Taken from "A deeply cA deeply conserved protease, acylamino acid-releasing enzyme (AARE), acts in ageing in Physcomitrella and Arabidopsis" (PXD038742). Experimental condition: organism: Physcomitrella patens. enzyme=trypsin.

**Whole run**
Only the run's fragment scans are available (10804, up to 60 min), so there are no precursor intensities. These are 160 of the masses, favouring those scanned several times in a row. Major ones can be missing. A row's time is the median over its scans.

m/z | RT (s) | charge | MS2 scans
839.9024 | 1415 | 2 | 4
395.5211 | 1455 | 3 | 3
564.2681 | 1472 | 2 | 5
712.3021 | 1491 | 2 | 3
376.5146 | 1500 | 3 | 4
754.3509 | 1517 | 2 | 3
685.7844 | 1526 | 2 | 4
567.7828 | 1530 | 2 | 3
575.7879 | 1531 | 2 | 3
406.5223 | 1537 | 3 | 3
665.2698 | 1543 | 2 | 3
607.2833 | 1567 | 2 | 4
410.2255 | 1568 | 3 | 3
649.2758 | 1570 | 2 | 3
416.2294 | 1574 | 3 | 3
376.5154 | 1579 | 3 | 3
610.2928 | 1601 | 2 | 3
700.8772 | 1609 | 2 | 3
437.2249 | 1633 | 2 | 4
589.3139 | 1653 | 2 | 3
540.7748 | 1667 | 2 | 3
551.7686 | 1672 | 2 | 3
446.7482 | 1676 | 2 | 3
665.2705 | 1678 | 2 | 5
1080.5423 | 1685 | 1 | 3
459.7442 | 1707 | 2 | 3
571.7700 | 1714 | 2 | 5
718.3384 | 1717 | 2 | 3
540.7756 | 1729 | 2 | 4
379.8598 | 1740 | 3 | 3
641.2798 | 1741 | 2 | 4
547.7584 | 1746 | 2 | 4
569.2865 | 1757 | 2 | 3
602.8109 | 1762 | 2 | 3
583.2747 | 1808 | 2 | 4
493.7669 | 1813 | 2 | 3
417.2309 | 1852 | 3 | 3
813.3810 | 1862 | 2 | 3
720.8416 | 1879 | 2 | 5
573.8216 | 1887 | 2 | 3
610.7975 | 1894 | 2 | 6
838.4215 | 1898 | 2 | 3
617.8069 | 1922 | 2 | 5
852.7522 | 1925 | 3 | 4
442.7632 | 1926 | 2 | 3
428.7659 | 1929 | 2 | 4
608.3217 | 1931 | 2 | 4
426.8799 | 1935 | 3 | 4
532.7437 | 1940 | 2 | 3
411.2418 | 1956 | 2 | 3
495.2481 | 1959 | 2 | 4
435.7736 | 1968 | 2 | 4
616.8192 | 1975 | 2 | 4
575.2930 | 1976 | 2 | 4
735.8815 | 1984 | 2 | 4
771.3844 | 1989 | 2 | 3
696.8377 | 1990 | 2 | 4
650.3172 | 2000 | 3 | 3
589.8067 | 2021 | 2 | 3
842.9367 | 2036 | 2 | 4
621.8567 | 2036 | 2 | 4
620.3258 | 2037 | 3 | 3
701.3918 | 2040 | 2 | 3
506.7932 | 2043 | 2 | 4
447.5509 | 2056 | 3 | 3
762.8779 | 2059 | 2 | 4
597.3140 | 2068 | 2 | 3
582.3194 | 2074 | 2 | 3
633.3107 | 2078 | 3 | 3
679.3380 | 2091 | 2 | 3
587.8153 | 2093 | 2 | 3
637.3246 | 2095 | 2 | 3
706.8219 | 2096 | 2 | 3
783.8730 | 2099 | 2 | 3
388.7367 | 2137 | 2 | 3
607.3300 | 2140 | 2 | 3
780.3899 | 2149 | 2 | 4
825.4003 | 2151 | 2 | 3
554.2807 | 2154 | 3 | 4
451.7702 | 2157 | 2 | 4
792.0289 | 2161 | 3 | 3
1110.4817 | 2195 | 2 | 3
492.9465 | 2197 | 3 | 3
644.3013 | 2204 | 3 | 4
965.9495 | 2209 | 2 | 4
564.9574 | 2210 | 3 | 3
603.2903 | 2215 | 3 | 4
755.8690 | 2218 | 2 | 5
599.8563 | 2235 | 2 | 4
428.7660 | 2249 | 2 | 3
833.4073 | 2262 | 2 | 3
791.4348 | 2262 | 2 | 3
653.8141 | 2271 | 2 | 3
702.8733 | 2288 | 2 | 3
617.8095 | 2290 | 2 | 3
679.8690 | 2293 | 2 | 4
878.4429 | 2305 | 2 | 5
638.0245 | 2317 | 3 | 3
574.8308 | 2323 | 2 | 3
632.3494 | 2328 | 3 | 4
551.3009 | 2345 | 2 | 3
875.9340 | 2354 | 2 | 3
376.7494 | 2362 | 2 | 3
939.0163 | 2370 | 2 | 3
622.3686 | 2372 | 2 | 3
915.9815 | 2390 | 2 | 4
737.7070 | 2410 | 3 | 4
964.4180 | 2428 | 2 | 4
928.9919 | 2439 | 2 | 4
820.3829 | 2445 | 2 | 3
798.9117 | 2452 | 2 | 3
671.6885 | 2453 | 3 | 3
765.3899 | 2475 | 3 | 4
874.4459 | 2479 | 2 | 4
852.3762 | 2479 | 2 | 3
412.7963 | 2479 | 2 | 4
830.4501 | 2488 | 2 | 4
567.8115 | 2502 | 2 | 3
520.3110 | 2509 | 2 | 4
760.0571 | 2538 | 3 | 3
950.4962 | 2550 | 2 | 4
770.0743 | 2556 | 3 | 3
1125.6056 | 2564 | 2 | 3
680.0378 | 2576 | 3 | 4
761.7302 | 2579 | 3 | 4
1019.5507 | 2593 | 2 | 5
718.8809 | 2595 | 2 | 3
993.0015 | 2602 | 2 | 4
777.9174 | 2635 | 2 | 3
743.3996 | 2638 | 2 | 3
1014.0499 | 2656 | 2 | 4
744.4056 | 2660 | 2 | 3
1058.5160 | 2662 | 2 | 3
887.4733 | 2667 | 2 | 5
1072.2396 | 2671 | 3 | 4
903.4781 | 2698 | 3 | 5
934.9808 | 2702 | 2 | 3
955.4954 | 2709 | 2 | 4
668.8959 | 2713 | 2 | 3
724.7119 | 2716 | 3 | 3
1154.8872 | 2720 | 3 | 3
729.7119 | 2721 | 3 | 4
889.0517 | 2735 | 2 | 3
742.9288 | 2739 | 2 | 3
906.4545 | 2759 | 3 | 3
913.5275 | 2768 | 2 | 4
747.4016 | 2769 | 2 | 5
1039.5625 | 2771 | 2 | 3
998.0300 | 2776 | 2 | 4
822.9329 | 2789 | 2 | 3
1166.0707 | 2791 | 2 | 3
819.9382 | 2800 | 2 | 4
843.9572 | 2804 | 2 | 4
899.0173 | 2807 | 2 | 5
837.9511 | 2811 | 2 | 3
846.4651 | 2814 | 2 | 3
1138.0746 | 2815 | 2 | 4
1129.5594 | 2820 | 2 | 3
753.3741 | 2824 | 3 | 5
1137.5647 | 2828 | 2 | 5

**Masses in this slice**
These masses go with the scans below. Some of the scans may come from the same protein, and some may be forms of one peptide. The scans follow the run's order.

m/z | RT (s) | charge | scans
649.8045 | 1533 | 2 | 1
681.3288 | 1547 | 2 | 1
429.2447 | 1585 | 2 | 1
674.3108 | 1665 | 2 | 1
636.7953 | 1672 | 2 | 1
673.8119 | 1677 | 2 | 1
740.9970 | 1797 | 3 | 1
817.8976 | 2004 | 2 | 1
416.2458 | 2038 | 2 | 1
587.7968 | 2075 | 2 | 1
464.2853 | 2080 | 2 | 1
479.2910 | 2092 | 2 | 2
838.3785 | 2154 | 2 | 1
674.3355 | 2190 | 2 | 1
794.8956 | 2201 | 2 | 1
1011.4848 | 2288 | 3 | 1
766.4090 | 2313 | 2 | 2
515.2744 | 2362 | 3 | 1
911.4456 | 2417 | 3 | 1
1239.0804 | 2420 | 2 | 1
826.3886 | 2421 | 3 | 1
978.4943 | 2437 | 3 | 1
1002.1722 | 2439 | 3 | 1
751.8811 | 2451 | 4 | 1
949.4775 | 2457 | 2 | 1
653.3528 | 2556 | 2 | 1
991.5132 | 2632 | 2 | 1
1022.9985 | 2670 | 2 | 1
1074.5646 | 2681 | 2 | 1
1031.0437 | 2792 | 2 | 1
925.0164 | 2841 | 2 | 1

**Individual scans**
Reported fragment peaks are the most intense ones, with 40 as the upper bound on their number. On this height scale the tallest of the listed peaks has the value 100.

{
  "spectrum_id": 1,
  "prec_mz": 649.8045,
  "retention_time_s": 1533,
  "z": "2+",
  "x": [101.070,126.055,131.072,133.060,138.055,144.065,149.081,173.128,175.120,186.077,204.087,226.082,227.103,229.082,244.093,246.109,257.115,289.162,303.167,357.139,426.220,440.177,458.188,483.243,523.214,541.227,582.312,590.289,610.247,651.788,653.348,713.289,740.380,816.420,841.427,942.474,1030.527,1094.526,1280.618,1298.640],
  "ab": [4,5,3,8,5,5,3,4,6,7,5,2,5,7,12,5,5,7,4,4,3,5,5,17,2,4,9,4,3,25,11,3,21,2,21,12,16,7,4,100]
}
Peak labels: y1 at 175.120 | y3 at 289.162 | y4 at 426.220 | y5 at 483.243 | y6 at 582.312 | y7 at 653.348 | y8 at 740.380 | y9 at 841.427 | y10 at 942.474 | b2 at 229.082 | b3 at 357.139 | b4 at 458.188 | b4-H2O at 440.177 | b5-H2O at 541.227 | immonium Q at 101.070
Sequence: (ac)-ADQTTSAVGHGGR
Estimated probability: 0.90
From: Nitrate transporter (NRT2;3, Q76C04, Physcomitrium patens)

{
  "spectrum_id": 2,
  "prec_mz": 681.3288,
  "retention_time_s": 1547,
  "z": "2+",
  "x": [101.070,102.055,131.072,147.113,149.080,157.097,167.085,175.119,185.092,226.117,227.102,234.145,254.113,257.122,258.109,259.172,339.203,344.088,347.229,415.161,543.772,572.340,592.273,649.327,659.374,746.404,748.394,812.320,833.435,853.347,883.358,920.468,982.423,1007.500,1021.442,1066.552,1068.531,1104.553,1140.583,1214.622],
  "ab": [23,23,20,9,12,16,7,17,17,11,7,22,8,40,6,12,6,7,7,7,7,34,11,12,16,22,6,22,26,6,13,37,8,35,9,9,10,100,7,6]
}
Peak labels: y1 at 147.113 | y2 at 234.145 | y3 at 347.229 | y5 at 572.340 | y6 at 659.374 | y7 at 746.404 | y8 at 833.435 | y9 at 920.468 | y10 at 1007.500 | y11 at 1104.553 | b3 at 258.109 | y11-H2O^2 at 543.772 | a2 at 101.070 | PS-CO internal at 157.097 | PS internal at 185.092 | PQ internal at 226.117 | EP internal at 227.102 | PQI internal at 339.203 | immonium E at 102.055
Sequence: GAEPSSSSSPQISK
Estimated probability: 0.99
From: RNA helicase (LOC112291632, A0A2K1JHI2, Physcomitrium patens)

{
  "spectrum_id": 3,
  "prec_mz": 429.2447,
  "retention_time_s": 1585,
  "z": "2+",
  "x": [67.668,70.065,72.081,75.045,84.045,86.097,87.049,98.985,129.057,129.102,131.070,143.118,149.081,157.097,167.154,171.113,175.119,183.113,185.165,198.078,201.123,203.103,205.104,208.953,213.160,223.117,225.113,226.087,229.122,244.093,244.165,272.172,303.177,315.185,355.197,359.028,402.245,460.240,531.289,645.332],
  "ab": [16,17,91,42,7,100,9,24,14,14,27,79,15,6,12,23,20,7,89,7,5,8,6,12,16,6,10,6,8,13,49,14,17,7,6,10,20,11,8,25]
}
Peak labels: y1 at 175.119 | y3 at 303.177 | y4 at 402.245 | y5 at 531.289 | y6 at 645.332 | b2 at 213.160 | a2 at 185.165 | VG-CO internal at 129.102 | VG internal at 157.097 | NE internal at 244.093 | immonium V at 72.081 | immonium E-H2O at 84.045 | immonium L/I at 86.097
Sequence: LVNEVGAR
Estimated probability: 0.85
Runners-up: other, probability 0.15
From: Spatacsin C-terminal domain-containing protein (LOC112288036, A0A2K1JYX4, Physcomitrium patens)

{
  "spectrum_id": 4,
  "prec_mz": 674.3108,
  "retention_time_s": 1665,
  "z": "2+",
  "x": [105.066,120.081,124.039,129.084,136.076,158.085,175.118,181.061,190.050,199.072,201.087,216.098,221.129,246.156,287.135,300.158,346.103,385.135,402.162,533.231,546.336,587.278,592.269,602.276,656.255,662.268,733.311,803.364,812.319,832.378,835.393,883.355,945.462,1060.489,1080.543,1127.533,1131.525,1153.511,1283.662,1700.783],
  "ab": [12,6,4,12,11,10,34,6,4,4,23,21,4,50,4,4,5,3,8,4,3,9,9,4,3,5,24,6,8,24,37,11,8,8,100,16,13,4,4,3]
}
Peak labels: y1 at 175.118 | y4 at 533.231 | y5 at 662.268 | y6 at 733.311 | y7 at 832.378 | y8 at 945.462 | y9 at 1060.489 | y10 at 1131.525 | b2 at 216.098 | b3 at 287.135 | b4 at 402.162 | b2-NH3 at 199.072 | b4-NH3 at 385.135
Sequence: SQADIVAEENDR via the M+1 peak
Estimated probability: 0.90
From: Spatacsin C-terminal domain-containing protein (LOC112288036, A0A2K1JYX4, Physcomitrium patens)

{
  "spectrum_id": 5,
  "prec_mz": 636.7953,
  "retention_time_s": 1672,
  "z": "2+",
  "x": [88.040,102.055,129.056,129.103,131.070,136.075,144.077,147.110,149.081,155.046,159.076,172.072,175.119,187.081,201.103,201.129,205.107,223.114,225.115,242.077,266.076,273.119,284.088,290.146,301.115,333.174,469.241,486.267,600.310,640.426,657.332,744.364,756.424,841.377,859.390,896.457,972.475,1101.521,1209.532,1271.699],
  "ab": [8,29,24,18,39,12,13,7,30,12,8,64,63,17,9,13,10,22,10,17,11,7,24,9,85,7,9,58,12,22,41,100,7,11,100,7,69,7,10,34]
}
Peak labels: y1 at 175.119 | y2 at 290.146 | y4 at 486.267 | y5 at 600.310 | y6 at 657.332 | y7 at 744.364 | y8 at 859.390 | y9 at 972.475 | y10 at 1101.521 | b2 at 172.072 | b3 at 301.115 | y4-NH3 at 469.241 | y8-H2O at 841.377 | b2-NH3 at 155.046 | b3-NH3 at 284.088 | a2 at 144.077 | a3 at 273.119 | immonium D at 88.040 | immonium E at 102.055
Sequence: NGELDSGNPVDR
Estimated probability: 0.99
From: Spatacsin C-terminal domain-containing protein (LOC112288036, A0A2K1JYX4, Physcomitrium patens)

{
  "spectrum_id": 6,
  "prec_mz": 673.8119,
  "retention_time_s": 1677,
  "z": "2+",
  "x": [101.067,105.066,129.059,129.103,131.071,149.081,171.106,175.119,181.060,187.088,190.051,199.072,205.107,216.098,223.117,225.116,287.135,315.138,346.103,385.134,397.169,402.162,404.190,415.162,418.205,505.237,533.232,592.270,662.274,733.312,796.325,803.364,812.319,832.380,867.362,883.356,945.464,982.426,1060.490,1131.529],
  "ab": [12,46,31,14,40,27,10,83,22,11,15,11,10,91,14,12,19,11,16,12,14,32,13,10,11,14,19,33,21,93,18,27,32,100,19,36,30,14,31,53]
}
Peak labels: y1 at 175.119 | y3 at 404.190 | y4 at 533.232 | y5 at 662.274 | y6 at 733.312 | y7 at 832.380 | y8 at 945.464 | y9 at 1060.490 | y10 at 1131.529 | b2 at 216.098 | b3 at 287.135 | b4 at 402.162 | b2-NH3 at 199.072 | b4-NH3 at 385.134
Sequence: SQADIVAEENDR
Estimated probability: 0.99
From: Spatacsin C-terminal domain-containing protein (LOC112288036, A0A2K1JYX4, Physcomitrium patens)

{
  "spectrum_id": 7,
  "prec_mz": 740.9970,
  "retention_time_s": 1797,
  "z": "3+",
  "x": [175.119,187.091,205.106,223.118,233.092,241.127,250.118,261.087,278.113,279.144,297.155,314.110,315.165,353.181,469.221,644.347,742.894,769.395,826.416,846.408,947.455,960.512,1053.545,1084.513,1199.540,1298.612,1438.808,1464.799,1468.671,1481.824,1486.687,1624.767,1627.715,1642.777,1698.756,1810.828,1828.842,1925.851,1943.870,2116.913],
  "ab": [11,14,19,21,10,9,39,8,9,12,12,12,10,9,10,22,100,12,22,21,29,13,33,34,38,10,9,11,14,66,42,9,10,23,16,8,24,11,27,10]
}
Peak labels: y1 at 175.119 | y6 at 644.347 | y8 at 846.408 | y9 at 947.455 | y10 at 1084.513 | y11 at 1199.540 | y12 at 1298.612 | y14 at 1486.687 | y16 at 1642.777 | y18 at 1828.842 | y19 at 1943.870 | b2 at 278.113 | y14-H2O at 1468.671 | y16-H2O at 1624.767 | y18-H2O at 1810.828 | y19-H2O at 1925.851 | b2-NH3 at 261.087 | a2 at 250.118
Sequence: NYDGEGVSTVDHTSDNGGQLR
Estimated probability: 0.99
From: Spatacsin C-terminal domain-containing protein (LOC112288036, A0A2K1JYX4, Physcomitrium patens)

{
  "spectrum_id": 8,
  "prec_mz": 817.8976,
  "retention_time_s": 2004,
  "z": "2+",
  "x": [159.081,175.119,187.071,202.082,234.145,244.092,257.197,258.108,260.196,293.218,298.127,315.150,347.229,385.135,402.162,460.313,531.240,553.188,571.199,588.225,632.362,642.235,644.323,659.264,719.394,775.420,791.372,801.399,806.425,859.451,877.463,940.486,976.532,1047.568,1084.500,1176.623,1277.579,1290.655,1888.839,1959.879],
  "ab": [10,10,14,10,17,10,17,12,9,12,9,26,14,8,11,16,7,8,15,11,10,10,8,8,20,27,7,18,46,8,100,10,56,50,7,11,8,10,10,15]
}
Peak labels: y2 at 234.145 | y3 at 347.229 | y4 at 460.313 | y6 at 632.362 | y7 at 719.394 | y8 at 806.425 | y9 at 877.463 | y10 at 976.532 | y11 at 1047.568 | y13 at 1290.655 | b2 at 187.071 | b3 at 258.108 | b6 at 588.225 | b7 at 659.264 | y9-H2O at 859.451 | b6-NH3 at 571.199 | b7-NH3 at 642.235 | SN internal at 202.082 | NE internal at 244.092 | ASNE internal at 402.162
Sequence: ADASNEAVASSGDLLSK
Estimated probability: 0.99
From: Spatacsin C-terminal domain-containing protein (LOC112288036, A0A2K1JYX4, Physcomitrium patens)

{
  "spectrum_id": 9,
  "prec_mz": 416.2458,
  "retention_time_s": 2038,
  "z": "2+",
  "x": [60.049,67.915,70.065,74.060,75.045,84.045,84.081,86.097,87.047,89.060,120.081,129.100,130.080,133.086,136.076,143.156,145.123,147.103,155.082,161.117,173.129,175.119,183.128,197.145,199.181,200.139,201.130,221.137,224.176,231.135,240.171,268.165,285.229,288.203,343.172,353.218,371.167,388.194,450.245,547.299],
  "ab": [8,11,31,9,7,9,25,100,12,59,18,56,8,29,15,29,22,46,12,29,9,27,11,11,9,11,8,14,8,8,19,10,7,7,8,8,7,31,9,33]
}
Peak labels: no assignments
Sequence: no confident match

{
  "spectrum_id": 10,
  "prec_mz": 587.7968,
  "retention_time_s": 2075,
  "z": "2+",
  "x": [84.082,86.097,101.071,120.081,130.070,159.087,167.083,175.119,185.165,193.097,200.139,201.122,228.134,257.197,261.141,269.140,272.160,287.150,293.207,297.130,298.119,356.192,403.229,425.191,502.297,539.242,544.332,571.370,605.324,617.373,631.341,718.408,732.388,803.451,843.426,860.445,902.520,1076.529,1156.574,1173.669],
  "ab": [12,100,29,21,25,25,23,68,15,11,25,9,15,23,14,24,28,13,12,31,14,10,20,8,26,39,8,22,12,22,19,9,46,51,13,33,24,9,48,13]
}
Peak labels: y1 at 175.119 | y3 at 403.229 | y4 at 502.297 | y5 at 631.341 | y6 at 732.388 | y7 at 860.445 | y7-NH3 at 843.426 | b2-NH3 at 298.119 | b3-H2O at 425.191 | a1 at 101.071 | a2 at 287.150 | immonium L/I at 86.097
Sequence: QWQTEVLDR
Estimated probability: 0.99
From: Spatacsin C-terminal domain-containing protein (LOC112288036, A0A2K1JYX4, Physcomitrium patens)

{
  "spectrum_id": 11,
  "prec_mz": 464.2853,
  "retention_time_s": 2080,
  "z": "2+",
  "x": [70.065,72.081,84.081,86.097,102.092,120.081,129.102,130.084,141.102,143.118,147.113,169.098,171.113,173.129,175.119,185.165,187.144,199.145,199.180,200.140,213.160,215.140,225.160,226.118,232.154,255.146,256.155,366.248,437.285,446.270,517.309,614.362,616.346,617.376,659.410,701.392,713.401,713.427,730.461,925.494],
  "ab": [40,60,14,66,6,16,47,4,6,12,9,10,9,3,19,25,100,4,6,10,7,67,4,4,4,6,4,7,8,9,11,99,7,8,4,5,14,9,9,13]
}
Peak labels: y1 at 175.119 | y4 at 446.270 | y5 at 517.309 | y6 at 614.362 | y7 at 713.427 | b2 at 215.140 | a2 at 187.144 | PA-CO internal at 141.102 | PA internal at 169.098 | IV-CO internal at 185.165 | IV internal at 213.160 | immonium P at 70.065 | immonium V at 72.081 | immonium L/I at 86.097
Sequence: TIVPALSAR
Estimated probability: 0.99
From: Spatacsin C-terminal domain-containing protein (LOC112288036, A0A2K1JYX4, Physcomitrium patens)

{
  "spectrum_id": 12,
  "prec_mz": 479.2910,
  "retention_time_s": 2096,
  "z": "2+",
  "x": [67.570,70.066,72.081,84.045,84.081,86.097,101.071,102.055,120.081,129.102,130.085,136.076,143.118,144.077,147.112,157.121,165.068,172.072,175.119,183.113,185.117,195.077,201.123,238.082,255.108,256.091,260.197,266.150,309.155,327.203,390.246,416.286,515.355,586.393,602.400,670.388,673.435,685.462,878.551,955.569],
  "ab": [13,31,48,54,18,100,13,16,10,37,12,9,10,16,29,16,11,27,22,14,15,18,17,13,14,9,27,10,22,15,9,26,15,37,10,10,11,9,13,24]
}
Peak labels: no assignments
Sequence: no confident match

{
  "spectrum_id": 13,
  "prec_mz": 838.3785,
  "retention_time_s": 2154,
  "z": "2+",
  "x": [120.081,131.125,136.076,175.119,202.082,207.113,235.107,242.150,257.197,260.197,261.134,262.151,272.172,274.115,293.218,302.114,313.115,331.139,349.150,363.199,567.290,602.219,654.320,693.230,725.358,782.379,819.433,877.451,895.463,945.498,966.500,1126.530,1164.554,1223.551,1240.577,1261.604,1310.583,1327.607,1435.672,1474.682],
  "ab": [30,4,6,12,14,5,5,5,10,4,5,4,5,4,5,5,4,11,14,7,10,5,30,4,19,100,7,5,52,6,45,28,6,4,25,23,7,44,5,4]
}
Peak labels: y1 at 175.119 | y2 at 262.151 | y3 at 363.199 | y5 at 567.290 | y6 at 654.320 | y7 at 725.358 | y8 at 782.379 | y9 at 895.463 | y10 at 966.500 | y11 at 1126.530 | y12 at 1240.577 | y13 at 1327.607 | y14 at 1474.682 | b2 at 202.082 | b3 at 349.150 | y9-H2O at 877.451 | y12-NH3 at 1223.551 | y13-NH3 at 1310.583 | b3-H2O at 331.139 | b6-NH3 at 693.230 | SF-CO internal at 207.113 | SF internal at 235.107 | ALG internal at 242.150 | immonium F at 120.081
Sequence: NSFSNC(cam)ALGASGFTSR
Estimated probability: 0.99
From: Spatacsin C-terminal domain-containing protein (LOC112288036, A0A2K1JYX4, Physcomitrium patens)

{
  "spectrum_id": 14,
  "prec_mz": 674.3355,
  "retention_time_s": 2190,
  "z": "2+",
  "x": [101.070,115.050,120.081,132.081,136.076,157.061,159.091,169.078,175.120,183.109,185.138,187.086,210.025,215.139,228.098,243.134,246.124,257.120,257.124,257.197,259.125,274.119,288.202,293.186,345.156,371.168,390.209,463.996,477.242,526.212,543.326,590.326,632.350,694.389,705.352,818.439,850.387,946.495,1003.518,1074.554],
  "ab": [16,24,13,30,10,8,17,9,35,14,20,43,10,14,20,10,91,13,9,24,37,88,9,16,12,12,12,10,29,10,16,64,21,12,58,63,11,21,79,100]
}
Peak labels: y1 at 175.120 | y3 at 390.209 | y4 at 477.242 | y5 at 590.326 | y6 at 705.352 | y7 at 818.439 | y8 at 946.495 | y9 at 1003.518 | y10 at 1074.554 | b2 at 274.119 | b3 at 345.156 | a2 at 246.124 | AGQ internal at 257.124 | immonium Q at 101.070 | immonium W at 159.091
Sequence: SWAGQLDLSSQR
Estimated probability: 0.99
From: Spatacsin C-terminal domain-containing protein (LOC112288036, A0A2K1JYX4, Physcomitrium patens)

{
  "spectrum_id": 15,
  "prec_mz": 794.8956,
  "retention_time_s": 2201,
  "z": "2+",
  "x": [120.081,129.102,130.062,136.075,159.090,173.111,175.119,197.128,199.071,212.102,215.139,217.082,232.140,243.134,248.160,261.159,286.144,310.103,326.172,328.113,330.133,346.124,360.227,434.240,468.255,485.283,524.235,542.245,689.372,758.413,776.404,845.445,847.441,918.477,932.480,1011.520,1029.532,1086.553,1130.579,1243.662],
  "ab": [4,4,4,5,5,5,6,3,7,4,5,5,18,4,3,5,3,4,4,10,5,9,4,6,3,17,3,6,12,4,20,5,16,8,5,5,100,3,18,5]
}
Peak labels: y1 at 175.119 | y2 at 232.140 | y7 at 758.413 | y8 at 845.445 | y9 at 932.480 | y10 at 1029.532 | y11 at 1130.579 | y12 at 1243.662 | b2 at 217.082 | b3 at 346.124 | y10-H2O at 1011.520 | b2-H2O at 199.071 | b3-H2O at 328.113 | b5-H2O at 542.245 | LT-H2O internal at 197.128 | LT internal at 215.139 | EL internal at 243.134
Sequence: ESELTPSSANILDGR
Estimated probability: 0.99
From: peptidylprolyl isomerase (LOC112292015, A0A2K1JBB9, Physcomitrium patens)

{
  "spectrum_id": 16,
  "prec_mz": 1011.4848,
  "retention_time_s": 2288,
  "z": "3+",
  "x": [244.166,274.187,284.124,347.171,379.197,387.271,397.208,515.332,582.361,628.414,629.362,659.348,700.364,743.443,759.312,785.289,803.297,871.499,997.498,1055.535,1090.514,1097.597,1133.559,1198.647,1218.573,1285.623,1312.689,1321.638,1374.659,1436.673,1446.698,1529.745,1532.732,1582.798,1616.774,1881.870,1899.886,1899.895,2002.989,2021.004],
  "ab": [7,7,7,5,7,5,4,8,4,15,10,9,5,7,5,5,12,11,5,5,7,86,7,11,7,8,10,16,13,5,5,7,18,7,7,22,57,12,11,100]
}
Peak labels: y2 at 274.187 | y3 at 387.271 | y4 at 515.332 | y5 at 628.414 | y6 at 743.443 | y7 at 871.499 | y9 at 1097.597 | y10 at 1198.647 | y11 at 1312.689 | y13 at 1529.745 | y14 at 1616.774 | y17 at 1899.886 | b3 at 347.171 | b11 at 1133.559 | y17-H2O at 1881.870 | y20-H2O^2 at 1090.514 | PGE internal at 284.124
Sequence: FAQATTQSAQVPGESGC(cam)NTPEQDLQIVR
Estimated probability: 0.90
From: Spatacsin C-terminal domain-containing protein (LOC112288036, A0A2K1JYX4, Physcomitrium patens)
Apparently also in the isolation window: ALGFVSAGVQSQTDGGAGLER, 2+, precursor 1010.51. Ions: y7 at 659.348 | y12 at 1218.573 | y14 at 1374.659 | y16 at 1532.732

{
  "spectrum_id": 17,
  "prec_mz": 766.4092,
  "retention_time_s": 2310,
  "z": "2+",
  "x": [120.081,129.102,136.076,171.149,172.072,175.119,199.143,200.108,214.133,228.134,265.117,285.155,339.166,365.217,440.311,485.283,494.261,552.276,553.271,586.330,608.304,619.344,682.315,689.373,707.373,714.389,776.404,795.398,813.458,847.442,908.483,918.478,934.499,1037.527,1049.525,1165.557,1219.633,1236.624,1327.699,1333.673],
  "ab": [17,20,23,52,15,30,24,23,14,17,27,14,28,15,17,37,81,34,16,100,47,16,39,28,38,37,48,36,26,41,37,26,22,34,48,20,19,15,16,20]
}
Peak labels: y4 at 494.261 | y5 at 608.304 | y6 at 707.373 | y8 at 934.499 | y9 at 1049.525 | y11 at 1219.633 | y12 at 1333.673 | b2 at 199.143 | y1-H2O at 129.102 | a2 at 171.149 | NGL internal at 285.155 | immonium Y at 136.076
Sequence: VVNGLDNLVNPSYK
Estimated probability: 0.99
From: peptidylprolyl isomerase (LOC112292015, A0A2K1JBB9, Physcomitrium patens)

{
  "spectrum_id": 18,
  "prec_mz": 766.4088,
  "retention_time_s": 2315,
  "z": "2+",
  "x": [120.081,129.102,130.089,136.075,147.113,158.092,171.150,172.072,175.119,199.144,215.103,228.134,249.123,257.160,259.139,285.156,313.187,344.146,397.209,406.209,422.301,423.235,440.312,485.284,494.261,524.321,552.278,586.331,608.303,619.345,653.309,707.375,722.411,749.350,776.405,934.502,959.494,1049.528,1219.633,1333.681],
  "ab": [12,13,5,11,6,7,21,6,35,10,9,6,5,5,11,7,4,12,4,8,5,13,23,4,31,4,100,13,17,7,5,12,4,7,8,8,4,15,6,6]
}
The same precursor as scan 17 and at about the same time. Recurring here: that scan's b2, y4, y5, y6, y8, y9, y11 and y12.
Peak labels: y1 at 147.113 | y3 at 397.209 | y4 at 494.261 | y5 at 608.303 | y6 at 707.375 | y8 at 934.502 | y9 at 1049.528 | y11 at 1219.633 | y12 at 1333.681 | b2 at 199.144 | b3 at 313.187 | y1-H2O at 129.102 | y1-NH3 at 130.089 | a2 at 171.150 | NGL internal at 285.156 | immonium Y at 136.075
Sequence: VVNGLDNLVNPSYK
Estimated probability: 0.99
From: peptidylprolyl isomerase (LOC112292015, A0A2K1JBB9, Physcomitrium patens)

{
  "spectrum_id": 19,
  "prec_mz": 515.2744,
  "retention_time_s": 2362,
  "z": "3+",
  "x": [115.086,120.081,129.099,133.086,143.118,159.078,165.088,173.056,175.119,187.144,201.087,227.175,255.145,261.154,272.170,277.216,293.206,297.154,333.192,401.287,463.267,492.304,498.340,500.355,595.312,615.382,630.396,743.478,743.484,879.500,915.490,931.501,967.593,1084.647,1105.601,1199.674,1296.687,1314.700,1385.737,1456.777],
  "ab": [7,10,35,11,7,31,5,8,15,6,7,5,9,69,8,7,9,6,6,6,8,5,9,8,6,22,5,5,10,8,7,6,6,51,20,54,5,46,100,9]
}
Peak labels: y1 at 175.119 | y2 at 272.170 | y4 at 498.340 | y8^2 at 492.304 | y9 at 1084.647 | y10 at 1199.674 | y11 at 1314.700 | y12 at 1385.737 | y13 at 1456.777 | b2 at 159.078 | y2-NH3 at 255.145 | y11-H2O at 1296.687 | LL internal at 227.175
Sequence: SAADDTSLRELLPR
Estimated probability: 0.99
From: Spatacsin C-terminal domain-containing protein (LOC112288036, A0A2K1JYX4, Physcomitrium patens)

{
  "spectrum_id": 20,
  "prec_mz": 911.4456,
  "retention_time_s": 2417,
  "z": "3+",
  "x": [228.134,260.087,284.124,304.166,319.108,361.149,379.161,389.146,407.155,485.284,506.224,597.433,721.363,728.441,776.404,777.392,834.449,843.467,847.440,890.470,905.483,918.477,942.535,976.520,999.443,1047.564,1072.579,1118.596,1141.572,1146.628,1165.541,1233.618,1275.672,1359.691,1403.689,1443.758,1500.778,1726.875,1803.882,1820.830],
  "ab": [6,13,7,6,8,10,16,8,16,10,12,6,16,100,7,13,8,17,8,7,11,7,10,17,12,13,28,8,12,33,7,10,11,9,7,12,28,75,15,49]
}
Peak labels: y7 at 728.441 | y8 at 843.467 | y9 at 942.535 | y11 at 1146.628 | y12 at 1275.672 | y14 at 1443.758 | y15 at 1500.778 | y17 at 1726.875 | b3 at 260.087 | b4 at 407.155 | b5 at 506.224 | y10-NH3 at 1072.579 | b4-H2O at 389.146 | a4 at 379.161 | VQ internal at 228.134 | PEG internal at 284.124 | GFV internal at 304.166
Sequence: SDGFVVQTGDPEGPAEGFVDPATGKVR
Estimated probability: 0.90
From: peptidylprolyl isomerase (LOC112292015, A0A2K1JBB9, Physcomitrium patens)
Apparently also in the isolation window: AVNASM(ox)DAAAAIGNEVFR, 2+, precursor 911.94. Ions: y6 at 721.363 | y7 at 834.449 | y8 at 905.483 | y9 at 976.520 | y11 at 1118.596 | y12 at 1233.618

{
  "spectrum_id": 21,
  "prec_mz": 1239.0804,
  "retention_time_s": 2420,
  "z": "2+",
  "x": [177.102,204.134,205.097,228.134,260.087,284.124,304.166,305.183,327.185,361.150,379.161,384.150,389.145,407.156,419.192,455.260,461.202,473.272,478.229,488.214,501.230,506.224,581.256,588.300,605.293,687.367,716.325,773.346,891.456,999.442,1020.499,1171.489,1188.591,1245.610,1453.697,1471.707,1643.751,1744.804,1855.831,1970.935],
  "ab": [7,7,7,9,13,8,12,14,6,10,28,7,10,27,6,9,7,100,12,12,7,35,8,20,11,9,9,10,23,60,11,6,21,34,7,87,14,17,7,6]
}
Against scan 20, the neutral mass is about 255.17 Da lighter. Recurring here: that scan's b3, b4 and b5. Shifted by that mass: that scan's y7 to 473.272 (y5 here), y8 to 588.300 (y6 here), y9 to 687.367 (y7 here), y11 to 891.456 (y9 here), y12 to 1020.499 (y10 here).
Peak labels: y2 at 204.134 | y3 at 305.183 | y5 at 473.272 | y6 at 588.300 | y7 at 687.367 | y9 at 891.456 | y10 at 1020.499 | y12 at 1188.591 | y13 at 1245.610 | y15 at 1471.707 | y18 at 1744.804 | b3 at 260.087 | b4 at 407.156 | b5 at 506.224 | b6 at 605.293 | y5-H2O at 455.260 | y15-H2O at 1453.697 | y19-NH3 at 1855.831 | b4-H2O at 389.145 | b5-H2O at 488.214 | b7-NH3 at 716.325 | a4 at 379.161 | a5 at 478.229 | GF-CO internal at 177.102 | GF internal at 205.097 | VQ internal at 228.134 | PEG internal at 284.124 | GFV internal at 304.166 | DGFV internal at 419.192 | PEGPAE internal at 581.256
Sequence: SDGFVVQTGDPEGPAEGFVDPATGK
Estimated probability: 0.99
From: peptidylprolyl isomerase (LOC112292015, A0A2K1JBB9, Physcomitrium patens)

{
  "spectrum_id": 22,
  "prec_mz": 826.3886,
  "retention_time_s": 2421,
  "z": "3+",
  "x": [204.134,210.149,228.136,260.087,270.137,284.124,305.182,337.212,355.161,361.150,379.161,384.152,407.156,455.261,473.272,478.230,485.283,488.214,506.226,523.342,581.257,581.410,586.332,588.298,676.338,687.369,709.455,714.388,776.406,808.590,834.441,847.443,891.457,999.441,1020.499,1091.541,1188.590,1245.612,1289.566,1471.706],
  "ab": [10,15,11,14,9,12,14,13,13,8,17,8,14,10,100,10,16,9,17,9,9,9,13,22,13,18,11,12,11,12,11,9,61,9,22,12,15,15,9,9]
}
Same neutral mass as scan 21, in a different charge state and at about the same time. Shared peaks include that scan's y5, y6, y7, y9, y10, y12, y13 and y15.
Peak labels: y2 at 204.134 | y3 at 305.182 | y5 at 473.272 | y6 at 588.298 | y7 at 687.369 | y8 at 834.441 | y9 at 891.457 | y10 at 1020.499 | y11 at 1091.541 | y12 at 1188.590 | y13 at 1245.612 | y15 at 1471.706 | b3 at 260.087 | b4 at 407.156 | b5 at 506.226 | b13 at 1289.566 | y5-H2O at 455.261 | y5-H2O^2 at 228.136 | b5-H2O at 488.214 | a4 at 379.161 | a5 at 478.230 | PEG internal at 284.124 | EGPA internal at 355.161 | PEGPAE internal at 581.257
Sequence: SDGFVVQTGDPEGPAEGFVDPATGK
Estimated probability: 0.99
From: peptidylprolyl isomerase (LOC112292015, A0A2K1JBB9, Physcomitrium patens)

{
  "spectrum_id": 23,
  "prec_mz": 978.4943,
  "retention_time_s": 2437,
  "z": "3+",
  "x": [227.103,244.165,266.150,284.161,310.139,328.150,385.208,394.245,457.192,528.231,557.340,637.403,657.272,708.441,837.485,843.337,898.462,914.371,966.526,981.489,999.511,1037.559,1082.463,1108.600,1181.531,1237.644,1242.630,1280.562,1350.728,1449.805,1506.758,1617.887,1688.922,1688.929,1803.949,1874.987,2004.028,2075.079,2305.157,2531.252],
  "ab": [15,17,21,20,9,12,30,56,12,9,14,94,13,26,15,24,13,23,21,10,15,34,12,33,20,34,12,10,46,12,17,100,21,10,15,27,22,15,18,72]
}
Peak labels: y2 at 244.165 | y6 at 637.403 | y7 at 708.441 | y8 at 837.485 | y9 at 966.526 | y10 at 1037.559 | y11 at 1108.600 | y12 at 1237.644 | y13 at 1350.728 | y14 at 1449.805 | y16 at 1617.887 | y17 at 1688.922 | y18 at 1803.949 | y19 at 1874.987 | y20 at 2004.028 | y21 at 2075.079 | y23 at 2305.157 | y25 at 2531.252 | b3-H2O at 284.161 | b4-H2O at 385.208 | PE internal at 227.103 | APP internal at 266.150 | TPE-H2O internal at 310.139 | TPE internal at 328.150 | PPAK internal at 394.245 | PETE internal at 457.192 | PETEA internal at 528.231 | PETEAE internal at 657.272
Sequence: VTTTPETEAEADAPAVLEAAEEAPPAKPK
Estimated probability: 0.99
From: Plastid ribosomal protein L19 (LOC112275988, A0A2K1II77, Physcomitrium patens)

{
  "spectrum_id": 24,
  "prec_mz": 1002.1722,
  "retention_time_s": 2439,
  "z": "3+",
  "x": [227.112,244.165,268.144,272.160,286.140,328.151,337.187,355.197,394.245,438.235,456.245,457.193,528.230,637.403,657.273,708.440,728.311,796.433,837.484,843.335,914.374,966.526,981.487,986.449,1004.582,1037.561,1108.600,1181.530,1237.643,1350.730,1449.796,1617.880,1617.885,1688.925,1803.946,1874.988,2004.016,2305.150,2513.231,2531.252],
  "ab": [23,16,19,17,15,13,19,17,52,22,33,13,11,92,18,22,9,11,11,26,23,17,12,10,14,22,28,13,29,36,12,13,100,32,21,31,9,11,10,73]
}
Against scan 23, this peptide measures about 71.03 Da heavier. The peaks in common include scan 23's y14, y16, y17, y18, y19, y20, y23 and y25.
Peak labels: y2 at 244.165 | y6 at 637.403 | y7 at 708.440 | y8 at 837.484 | y9 at 966.526 | y10 at 1037.561 | y11 at 1108.600 | y12 at 1237.643 | y13 at 1350.730 | y14 at 1449.796 | y16 at 1617.885 | y17 at 1688.925 | y18 at 1803.946 | y19 at 1874.988 | y20 at 2004.016 | y23 at 2305.150 | y25 at 2531.252 | b3 at 272.160 | y25-H2O at 2513.231 | b4-H2O at 355.197 | b5-H2O at 456.245 | TPE internal at 328.151 | APPA internal at 337.187 | PPAK internal at 394.245 | PETE internal at 457.193 | PETEA internal at 528.230 | PETEAE internal at 657.273
Sequence: AVTTTPETEAEADAPAVLEAAEEAPPAKPK
Estimated probability: 0.99
From: Plastid ribosomal protein L19 (LOC112275988, A0A2K1II77, Physcomitrium patens)

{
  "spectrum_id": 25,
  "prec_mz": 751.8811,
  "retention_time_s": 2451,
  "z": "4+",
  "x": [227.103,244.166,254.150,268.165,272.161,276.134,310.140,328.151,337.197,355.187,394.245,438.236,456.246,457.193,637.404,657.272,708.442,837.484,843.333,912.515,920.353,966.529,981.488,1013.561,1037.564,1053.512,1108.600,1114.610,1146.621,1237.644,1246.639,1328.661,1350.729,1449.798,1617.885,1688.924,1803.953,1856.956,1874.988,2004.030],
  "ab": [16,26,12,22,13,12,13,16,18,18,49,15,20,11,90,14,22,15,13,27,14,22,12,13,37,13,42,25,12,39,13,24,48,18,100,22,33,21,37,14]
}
The same neutral mass as scan 24, at another charge and at about the same time. Recurring here: scan 24's y12, y13, y14, y16, y17, y18, y19 and y20.
Peak labels: y2 at 244.166 | y6 at 637.404 | y7 at 708.442 | y8 at 837.484 | y9 at 966.529 | y10 at 1037.564 | y11 at 1108.600 | y12 at 1237.644 | y13 at 1350.729 | y14 at 1449.798 | y16 at 1617.885 | y17 at 1688.924 | y18 at 1803.953 | y19 at 1874.988 | y20 at 2004.030 | b3 at 272.161 | b3-H2O at 254.150 | b5-H2O at 456.246 | PE internal at 227.103 | PAV internal at 268.165 | TPE-H2O internal at 310.140 | TPE internal at 328.151 | PPAK internal at 394.245 | PETE internal at 457.193 | PETEAE internal at 657.272
Sequence: AVTTTPETEAEADAPAVLEAAEEAPPAKPK
Estimated probability: 0.99
From: Plastid ribosomal protein L19 (LOC112275988, A0A2K1II77, Physcomitrium patens)

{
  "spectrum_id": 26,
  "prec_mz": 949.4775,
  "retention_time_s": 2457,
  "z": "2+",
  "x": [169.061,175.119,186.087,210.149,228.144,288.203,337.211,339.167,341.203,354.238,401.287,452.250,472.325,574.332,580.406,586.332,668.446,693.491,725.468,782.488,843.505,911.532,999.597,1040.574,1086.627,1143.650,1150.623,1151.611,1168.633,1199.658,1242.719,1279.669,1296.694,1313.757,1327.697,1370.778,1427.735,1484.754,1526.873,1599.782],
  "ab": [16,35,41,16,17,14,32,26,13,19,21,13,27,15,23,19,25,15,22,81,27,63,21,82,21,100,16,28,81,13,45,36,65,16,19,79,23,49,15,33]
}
Peak labels: y1 at 175.119 | y2 at 288.203 | y3 at 401.287 | y4 at 472.325 | y6 at 668.446 | y7 at 725.468 | y8 at 782.488 | y9 at 911.532 | y10 at 1040.574 | y11 at 1168.633 | y12 at 1296.694 | y13 at 1427.735 | y14 at 1484.754 | y15 at 1599.782 | b2 at 186.087 | y11-H2O at 1150.623 | y11-NH3 at 1151.611 | y12-NH3 at 1279.669 | b2-NH3 at 169.061
Sequence: GQLDGMQQEEGGPVALLR
Estimated probability: 0.99
From: Spatacsin C-terminal domain-containing protein (LOC112288036, A0A2K1JYX4, Physcomitrium patens)

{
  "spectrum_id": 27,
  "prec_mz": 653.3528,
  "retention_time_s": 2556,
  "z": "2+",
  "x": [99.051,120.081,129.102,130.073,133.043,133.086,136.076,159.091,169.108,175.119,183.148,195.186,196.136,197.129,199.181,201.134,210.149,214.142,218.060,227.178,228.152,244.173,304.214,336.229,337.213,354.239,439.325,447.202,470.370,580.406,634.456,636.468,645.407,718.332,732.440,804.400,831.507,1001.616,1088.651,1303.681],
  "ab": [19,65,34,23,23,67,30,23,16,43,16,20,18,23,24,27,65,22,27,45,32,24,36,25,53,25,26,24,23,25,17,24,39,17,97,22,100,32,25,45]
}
Peak labels: y1 at 175.119 | y5 at 645.407 | y6 at 732.440 | y7 at 831.507 | y9 at 1001.616 | y10 at 1088.651 | b2 at 218.060 | a1 at 133.043 | immonium F at 120.081
Sequence: C(cam)GSGLVSPFILR
Estimated probability: 0.99
From: Spatacsin C-terminal domain-containing protein (LOC112288036, A0A2K1JYX4, Physcomitrium patens)

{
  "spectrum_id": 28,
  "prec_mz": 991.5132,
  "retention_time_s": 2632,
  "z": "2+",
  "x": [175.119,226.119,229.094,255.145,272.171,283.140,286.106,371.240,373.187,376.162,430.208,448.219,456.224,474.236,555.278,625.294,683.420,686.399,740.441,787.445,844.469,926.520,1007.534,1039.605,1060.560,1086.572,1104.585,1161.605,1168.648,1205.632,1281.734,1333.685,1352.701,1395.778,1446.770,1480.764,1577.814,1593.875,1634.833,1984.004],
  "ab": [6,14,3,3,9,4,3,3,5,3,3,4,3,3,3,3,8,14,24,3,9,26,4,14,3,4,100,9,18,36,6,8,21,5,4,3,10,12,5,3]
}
Peak labels: y1 at 175.119 | y2 at 272.171 | y3 at 371.240 | y6 at 686.399 | y7 at 787.445 | y8 at 844.469 | y9 at 1007.534 | y10 at 1104.585 | y11 at 1205.632 | y12 at 1352.701 | y13 at 1480.764 | y14 at 1577.814 | y15 at 1634.833 | y2-NH3 at 255.145 | y10-H2O at 1086.572 | PQ internal at 226.119 | GPQ internal at 283.140 | PQF internal at 373.187 | GPQF internal at 430.208 | PQFT internal at 474.236
Sequence: FSLGPQFTPYGTPAFVPR
Estimated probability: 0.99
From: Spatacsin C-terminal domain-containing protein (LOC112288036, A0A2K1JYX4, Physcomitrium patens)
Apparently also in the isolation window: DSTSPTNLEIWGPGQLLR, 2+, precursor 992.51. Ions: y6 at 683.420 | y7 at 740.441 | y8 at 926.520 | y9 at 1039.605 | y10 at 1168.648 | y11 at 1281.734 | y12 at 1395.778 | y14 at 1593.875

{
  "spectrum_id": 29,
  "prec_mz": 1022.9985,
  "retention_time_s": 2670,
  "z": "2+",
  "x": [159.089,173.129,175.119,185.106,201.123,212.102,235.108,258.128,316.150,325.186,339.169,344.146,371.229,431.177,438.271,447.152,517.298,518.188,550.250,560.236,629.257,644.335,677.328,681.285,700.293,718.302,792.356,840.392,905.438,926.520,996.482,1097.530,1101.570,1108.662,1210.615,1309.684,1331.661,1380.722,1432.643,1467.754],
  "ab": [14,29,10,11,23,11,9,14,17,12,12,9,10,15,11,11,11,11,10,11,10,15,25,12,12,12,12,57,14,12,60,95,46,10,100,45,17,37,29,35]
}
Peak labels: y4 at 517.298 | y5 at 677.328 | y6 at 840.392 | y8 at 996.482 | y9 at 1097.530 | y10 at 1210.615 | y11 at 1309.684 | y12 at 1380.722 | y13 at 1467.754 | b2 at 201.123 | b3 at 316.150 | b4 at 431.177 | y3-H2O at 371.229 | b5-H2O at 560.236 | b7-H2O at 718.302 | a2 at 173.129 | FS internal at 235.108 | LDD internal at 344.146
Sequence: SLDDFSAVITGVYC(cam)QELK
Estimated probability: 0.99
From: Spatacsin C-terminal domain-containing protein (LOC112288036, A0A2K1JYX4, Physcomitrium patens)

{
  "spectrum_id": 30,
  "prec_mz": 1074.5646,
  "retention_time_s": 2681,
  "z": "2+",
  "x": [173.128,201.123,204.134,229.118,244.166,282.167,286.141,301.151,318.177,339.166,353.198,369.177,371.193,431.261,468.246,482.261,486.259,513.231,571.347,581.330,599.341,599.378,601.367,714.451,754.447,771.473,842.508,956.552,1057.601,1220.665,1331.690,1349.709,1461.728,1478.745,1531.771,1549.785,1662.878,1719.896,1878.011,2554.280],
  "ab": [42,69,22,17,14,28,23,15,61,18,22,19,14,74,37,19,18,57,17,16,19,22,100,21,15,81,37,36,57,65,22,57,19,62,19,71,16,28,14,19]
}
Peak labels: y2 at 204.134 | y3 at 318.177 | y4 at 431.261 | y6 at 601.367 | y7 at 714.451 | y8 at 771.473 | y9 at 842.508 | y10 at 956.552 | y11 at 1057.601 | y12 at 1220.665 | y13 at 1349.709 | y14 at 1478.745 | y15 at 1549.785 | y16 at 1662.878 | y17 at 1719.896 | b2 at 201.123 | b5 at 486.259 | b6 at 599.341 | y3-NH3 at 301.151 | y8-NH3 at 754.447 | y13-H2O at 1331.690 | y14-NH3 at 1461.728 | y15-H2O at 1531.771 | b5-H2O at 468.246 | b6-H2O at 581.330 | a2 at 173.128 | a6 at 571.347 | VE internal at 229.118 | VEG internal at 286.141 | EGLA internal at 371.193
Sequence: SLVEGLAEEYTNAGIGILNGK
Estimated probability: 0.99
From: Spatacsin C-terminal domain-containing protein (LOC112288036, A0A2K1JYX4, Physcomitrium patens)

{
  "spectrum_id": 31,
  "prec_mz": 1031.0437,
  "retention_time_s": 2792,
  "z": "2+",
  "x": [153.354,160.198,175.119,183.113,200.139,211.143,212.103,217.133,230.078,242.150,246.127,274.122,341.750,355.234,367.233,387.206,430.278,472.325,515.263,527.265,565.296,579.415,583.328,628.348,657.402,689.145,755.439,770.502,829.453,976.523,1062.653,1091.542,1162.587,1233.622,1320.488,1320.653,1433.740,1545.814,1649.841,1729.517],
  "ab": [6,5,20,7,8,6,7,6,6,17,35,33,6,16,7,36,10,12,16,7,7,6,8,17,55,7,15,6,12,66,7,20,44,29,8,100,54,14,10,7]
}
Peak labels: y1 at 175.119 | y4 at 430.278 | y7 at 657.402 | y9 at 829.453 | y10 at 976.523 | y11 at 1091.542 | y12 at 1162.587 | y13 at 1233.622 | y14 at 1320.653 | y15 at 1433.740 | b2 at 274.122 | b3 at 387.206 | b4 at 515.263 | b5 at 628.348 | a2 at 246.127 | GDG internal at 230.078 | LQ internal at 242.150 | LLQ internal at 355.234
Sequence: C(cam)LLQLLSAADFGDGGLAAIR
Estimated probability: 0.99
From: Spatacsin C-terminal domain-containing protein (LOC112288036, A0A2K1JYX4, Physcomitrium patens)

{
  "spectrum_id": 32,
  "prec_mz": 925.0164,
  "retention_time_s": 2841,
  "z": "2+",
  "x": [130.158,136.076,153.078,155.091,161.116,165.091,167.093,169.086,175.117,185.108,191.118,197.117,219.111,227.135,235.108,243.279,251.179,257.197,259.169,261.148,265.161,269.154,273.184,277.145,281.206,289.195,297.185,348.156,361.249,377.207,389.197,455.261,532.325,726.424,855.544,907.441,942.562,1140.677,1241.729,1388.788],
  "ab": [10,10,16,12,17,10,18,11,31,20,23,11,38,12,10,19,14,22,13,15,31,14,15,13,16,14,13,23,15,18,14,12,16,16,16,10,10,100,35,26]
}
Peak labels: y1 at 175.117 | y4 at 532.325 | y7 at 855.544 | y8 at 942.562 | y10 at 1140.677 | y11 at 1241.729 | y12 at 1388.788 | b2 at 219.111 | b3 at 348.156 | b8 at 907.441 | a2 at 191.118
Sequence: AFELFTPTSPLLPFIR
Estimated probability: 0.99
From: Spatacsin C-terminal domain-containing protein (LOC112288036, A0A2K1JYX4, Physcomitrium patens)

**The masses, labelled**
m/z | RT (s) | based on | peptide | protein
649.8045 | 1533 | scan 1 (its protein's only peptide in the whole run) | (ac)-ADQTTSAVGHGGR | NRT2;3 (rests on one peptide)
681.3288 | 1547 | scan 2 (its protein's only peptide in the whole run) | GAEPSSSSSPQISK | RNA helicase (A0A2K1JHI2) (rests on one peptide)
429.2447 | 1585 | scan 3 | LVNEVGAR | Spatacsin C-terminal domain-containing protein (A0A2K1JYX4)
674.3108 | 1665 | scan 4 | SQADIVAEENDR via the M+1 peak | Spatacsin C-terminal domain-containing protein (A0A2K1JYX4)
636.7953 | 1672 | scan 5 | NGELDSGNPVDR | Spatacsin C-terminal domain-containing protein (A0A2K1JYX4)
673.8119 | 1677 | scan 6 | SQADIVAEENDR | Spatacsin C-terminal domain-containing protein (A0A2K1JYX4)
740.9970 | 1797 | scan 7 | NYDGEGVSTVDHTSDNGGQLR | Spatacsin C-terminal domain-containing protein (A0A2K1JYX4)
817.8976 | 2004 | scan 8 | ADASNEAVASSGDLLSK | Spatacsin C-terminal domain-containing protein (A0A2K1JYX4)
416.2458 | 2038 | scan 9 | not assigned | -
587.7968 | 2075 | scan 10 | QWQTEVLDR | Spatacsin C-terminal domain-containing protein (A0A2K1JYX4)
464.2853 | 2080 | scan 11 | TIVPALSAR | Spatacsin C-terminal domain-containing protein (A0A2K1JYX4)
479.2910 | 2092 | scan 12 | not assigned | -
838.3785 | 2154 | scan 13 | NSFSNC(cam)ALGASGFTSR | Spatacsin C-terminal domain-containing protein (A0A2K1JYX4)
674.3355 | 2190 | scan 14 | SWAGQLDLSSQR | Spatacsin C-terminal domain-containing protein (A0A2K1JYX4)
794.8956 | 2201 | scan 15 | ESELTPSSANILDGR | peptidylprolyl isomerase (A0A2K1JBB9)
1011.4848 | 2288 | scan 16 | FAQATTQSAQVPGESGC(cam)NTPEQDLQIVR | Spatacsin C-terminal domain-containing protein (A0A2K1JYX4)
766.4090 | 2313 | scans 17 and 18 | VVNGLDNLVNPSYK | peptidylprolyl isomerase (A0A2K1JBB9)
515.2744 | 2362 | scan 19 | SAADDTSLRELLPR | Spatacsin C-terminal domain-containing protein (A0A2K1JYX4)
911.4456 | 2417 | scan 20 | SDGFVVQTGDPEGPAEGFVDPATGKVR | peptidylprolyl isomerase (A0A2K1JBB9)
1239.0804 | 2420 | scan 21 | SDGFVVQTGDPEGPAEGFVDPATGK | peptidylprolyl isomerase (A0A2K1JBB9)
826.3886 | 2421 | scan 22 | SDGFVVQTGDPEGPAEGFVDPATGK | peptidylprolyl isomerase (A0A2K1JBB9)
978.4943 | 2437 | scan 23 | VTTTPETEAEADAPAVLEAAEEAPPAKPK | Plastid ribosomal protein L19 (A0A2K1II77)
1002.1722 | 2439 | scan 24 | AVTTTPETEAEADAPAVLEAAEEAPPAKPK | Plastid ribosomal protein L19 (A0A2K1II77)
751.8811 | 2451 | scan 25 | AVTTTPETEAEADAPAVLEAAEEAPPAKPK | Plastid ribosomal protein L19 (A0A2K1II77)
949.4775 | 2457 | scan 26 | GQLDGMQQEEGGPVALLR | Spatacsin C-terminal domain-containing protein (A0A2K1JYX4)
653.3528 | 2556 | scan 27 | C(cam)GSGLVSPFILR | Spatacsin C-terminal domain-containing protein (A0A2K1JYX4)
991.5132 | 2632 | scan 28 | FSLGPQFTPYGTPAFVPR | Spatacsin C-terminal domain-containing protein (A0A2K1JYX4)
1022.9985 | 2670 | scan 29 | SLDDFSAVITGVYC(cam)QELK | Spatacsin C-terminal domain-containing protein (A0A2K1JYX4)
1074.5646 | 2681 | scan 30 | SLVEGLAEEYTNAGIGILNGK | Spatacsin C-terminal domain-containing protein (A0A2K1JYX4)
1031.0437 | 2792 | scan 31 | C(cam)LLQLLSAADFGDGGLAAIR | Spatacsin C-terminal domain-containing protein (A0A2K1JYX4)
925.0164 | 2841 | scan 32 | AFELFTPTSPLLPFIR | Spatacsin C-terminal domain-containing protein (A0A2K1JYX4)

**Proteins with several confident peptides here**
- Scans 3, 4, 5, 6, 7, 8, 10, 11, 13, 14, 16, 19, 26, 27, 28, 29, 30, 31 and 32: 18 peptides of Spatacsin C-terminal domain-containing protein (LOC112288036, A0A2K1JYX4, Physcomitrium patens). These scans cover residues 2-19, 129-146, 251-271, 387-414, 458-475, 698-713, 869-877, 990-998, 1043-1059, 1315-1326, 1750-1763, 1980-2000, 2302-2309, 2348-2363, 2432-2451, 2499-2510, 2651-2662 and 2681-2692 of its 3412 residues.
- Scans 15, 17, 18, 20, 21 and 22: 4 peptides of peptidylprolyl isomerase (LOC112292015, A0A2K1JBB9, Physcomitrium patens). These scans cover residues 310-336, 398-412 and 440-453 of its 457 residues.
- Scans 23, 24 and 25: 2 peptides of Plastid ribosomal protein L19 (LOC112275988, A0A2K1II77, Physcomitrium patens). These scans cover residues 74-103 of its 224 residues.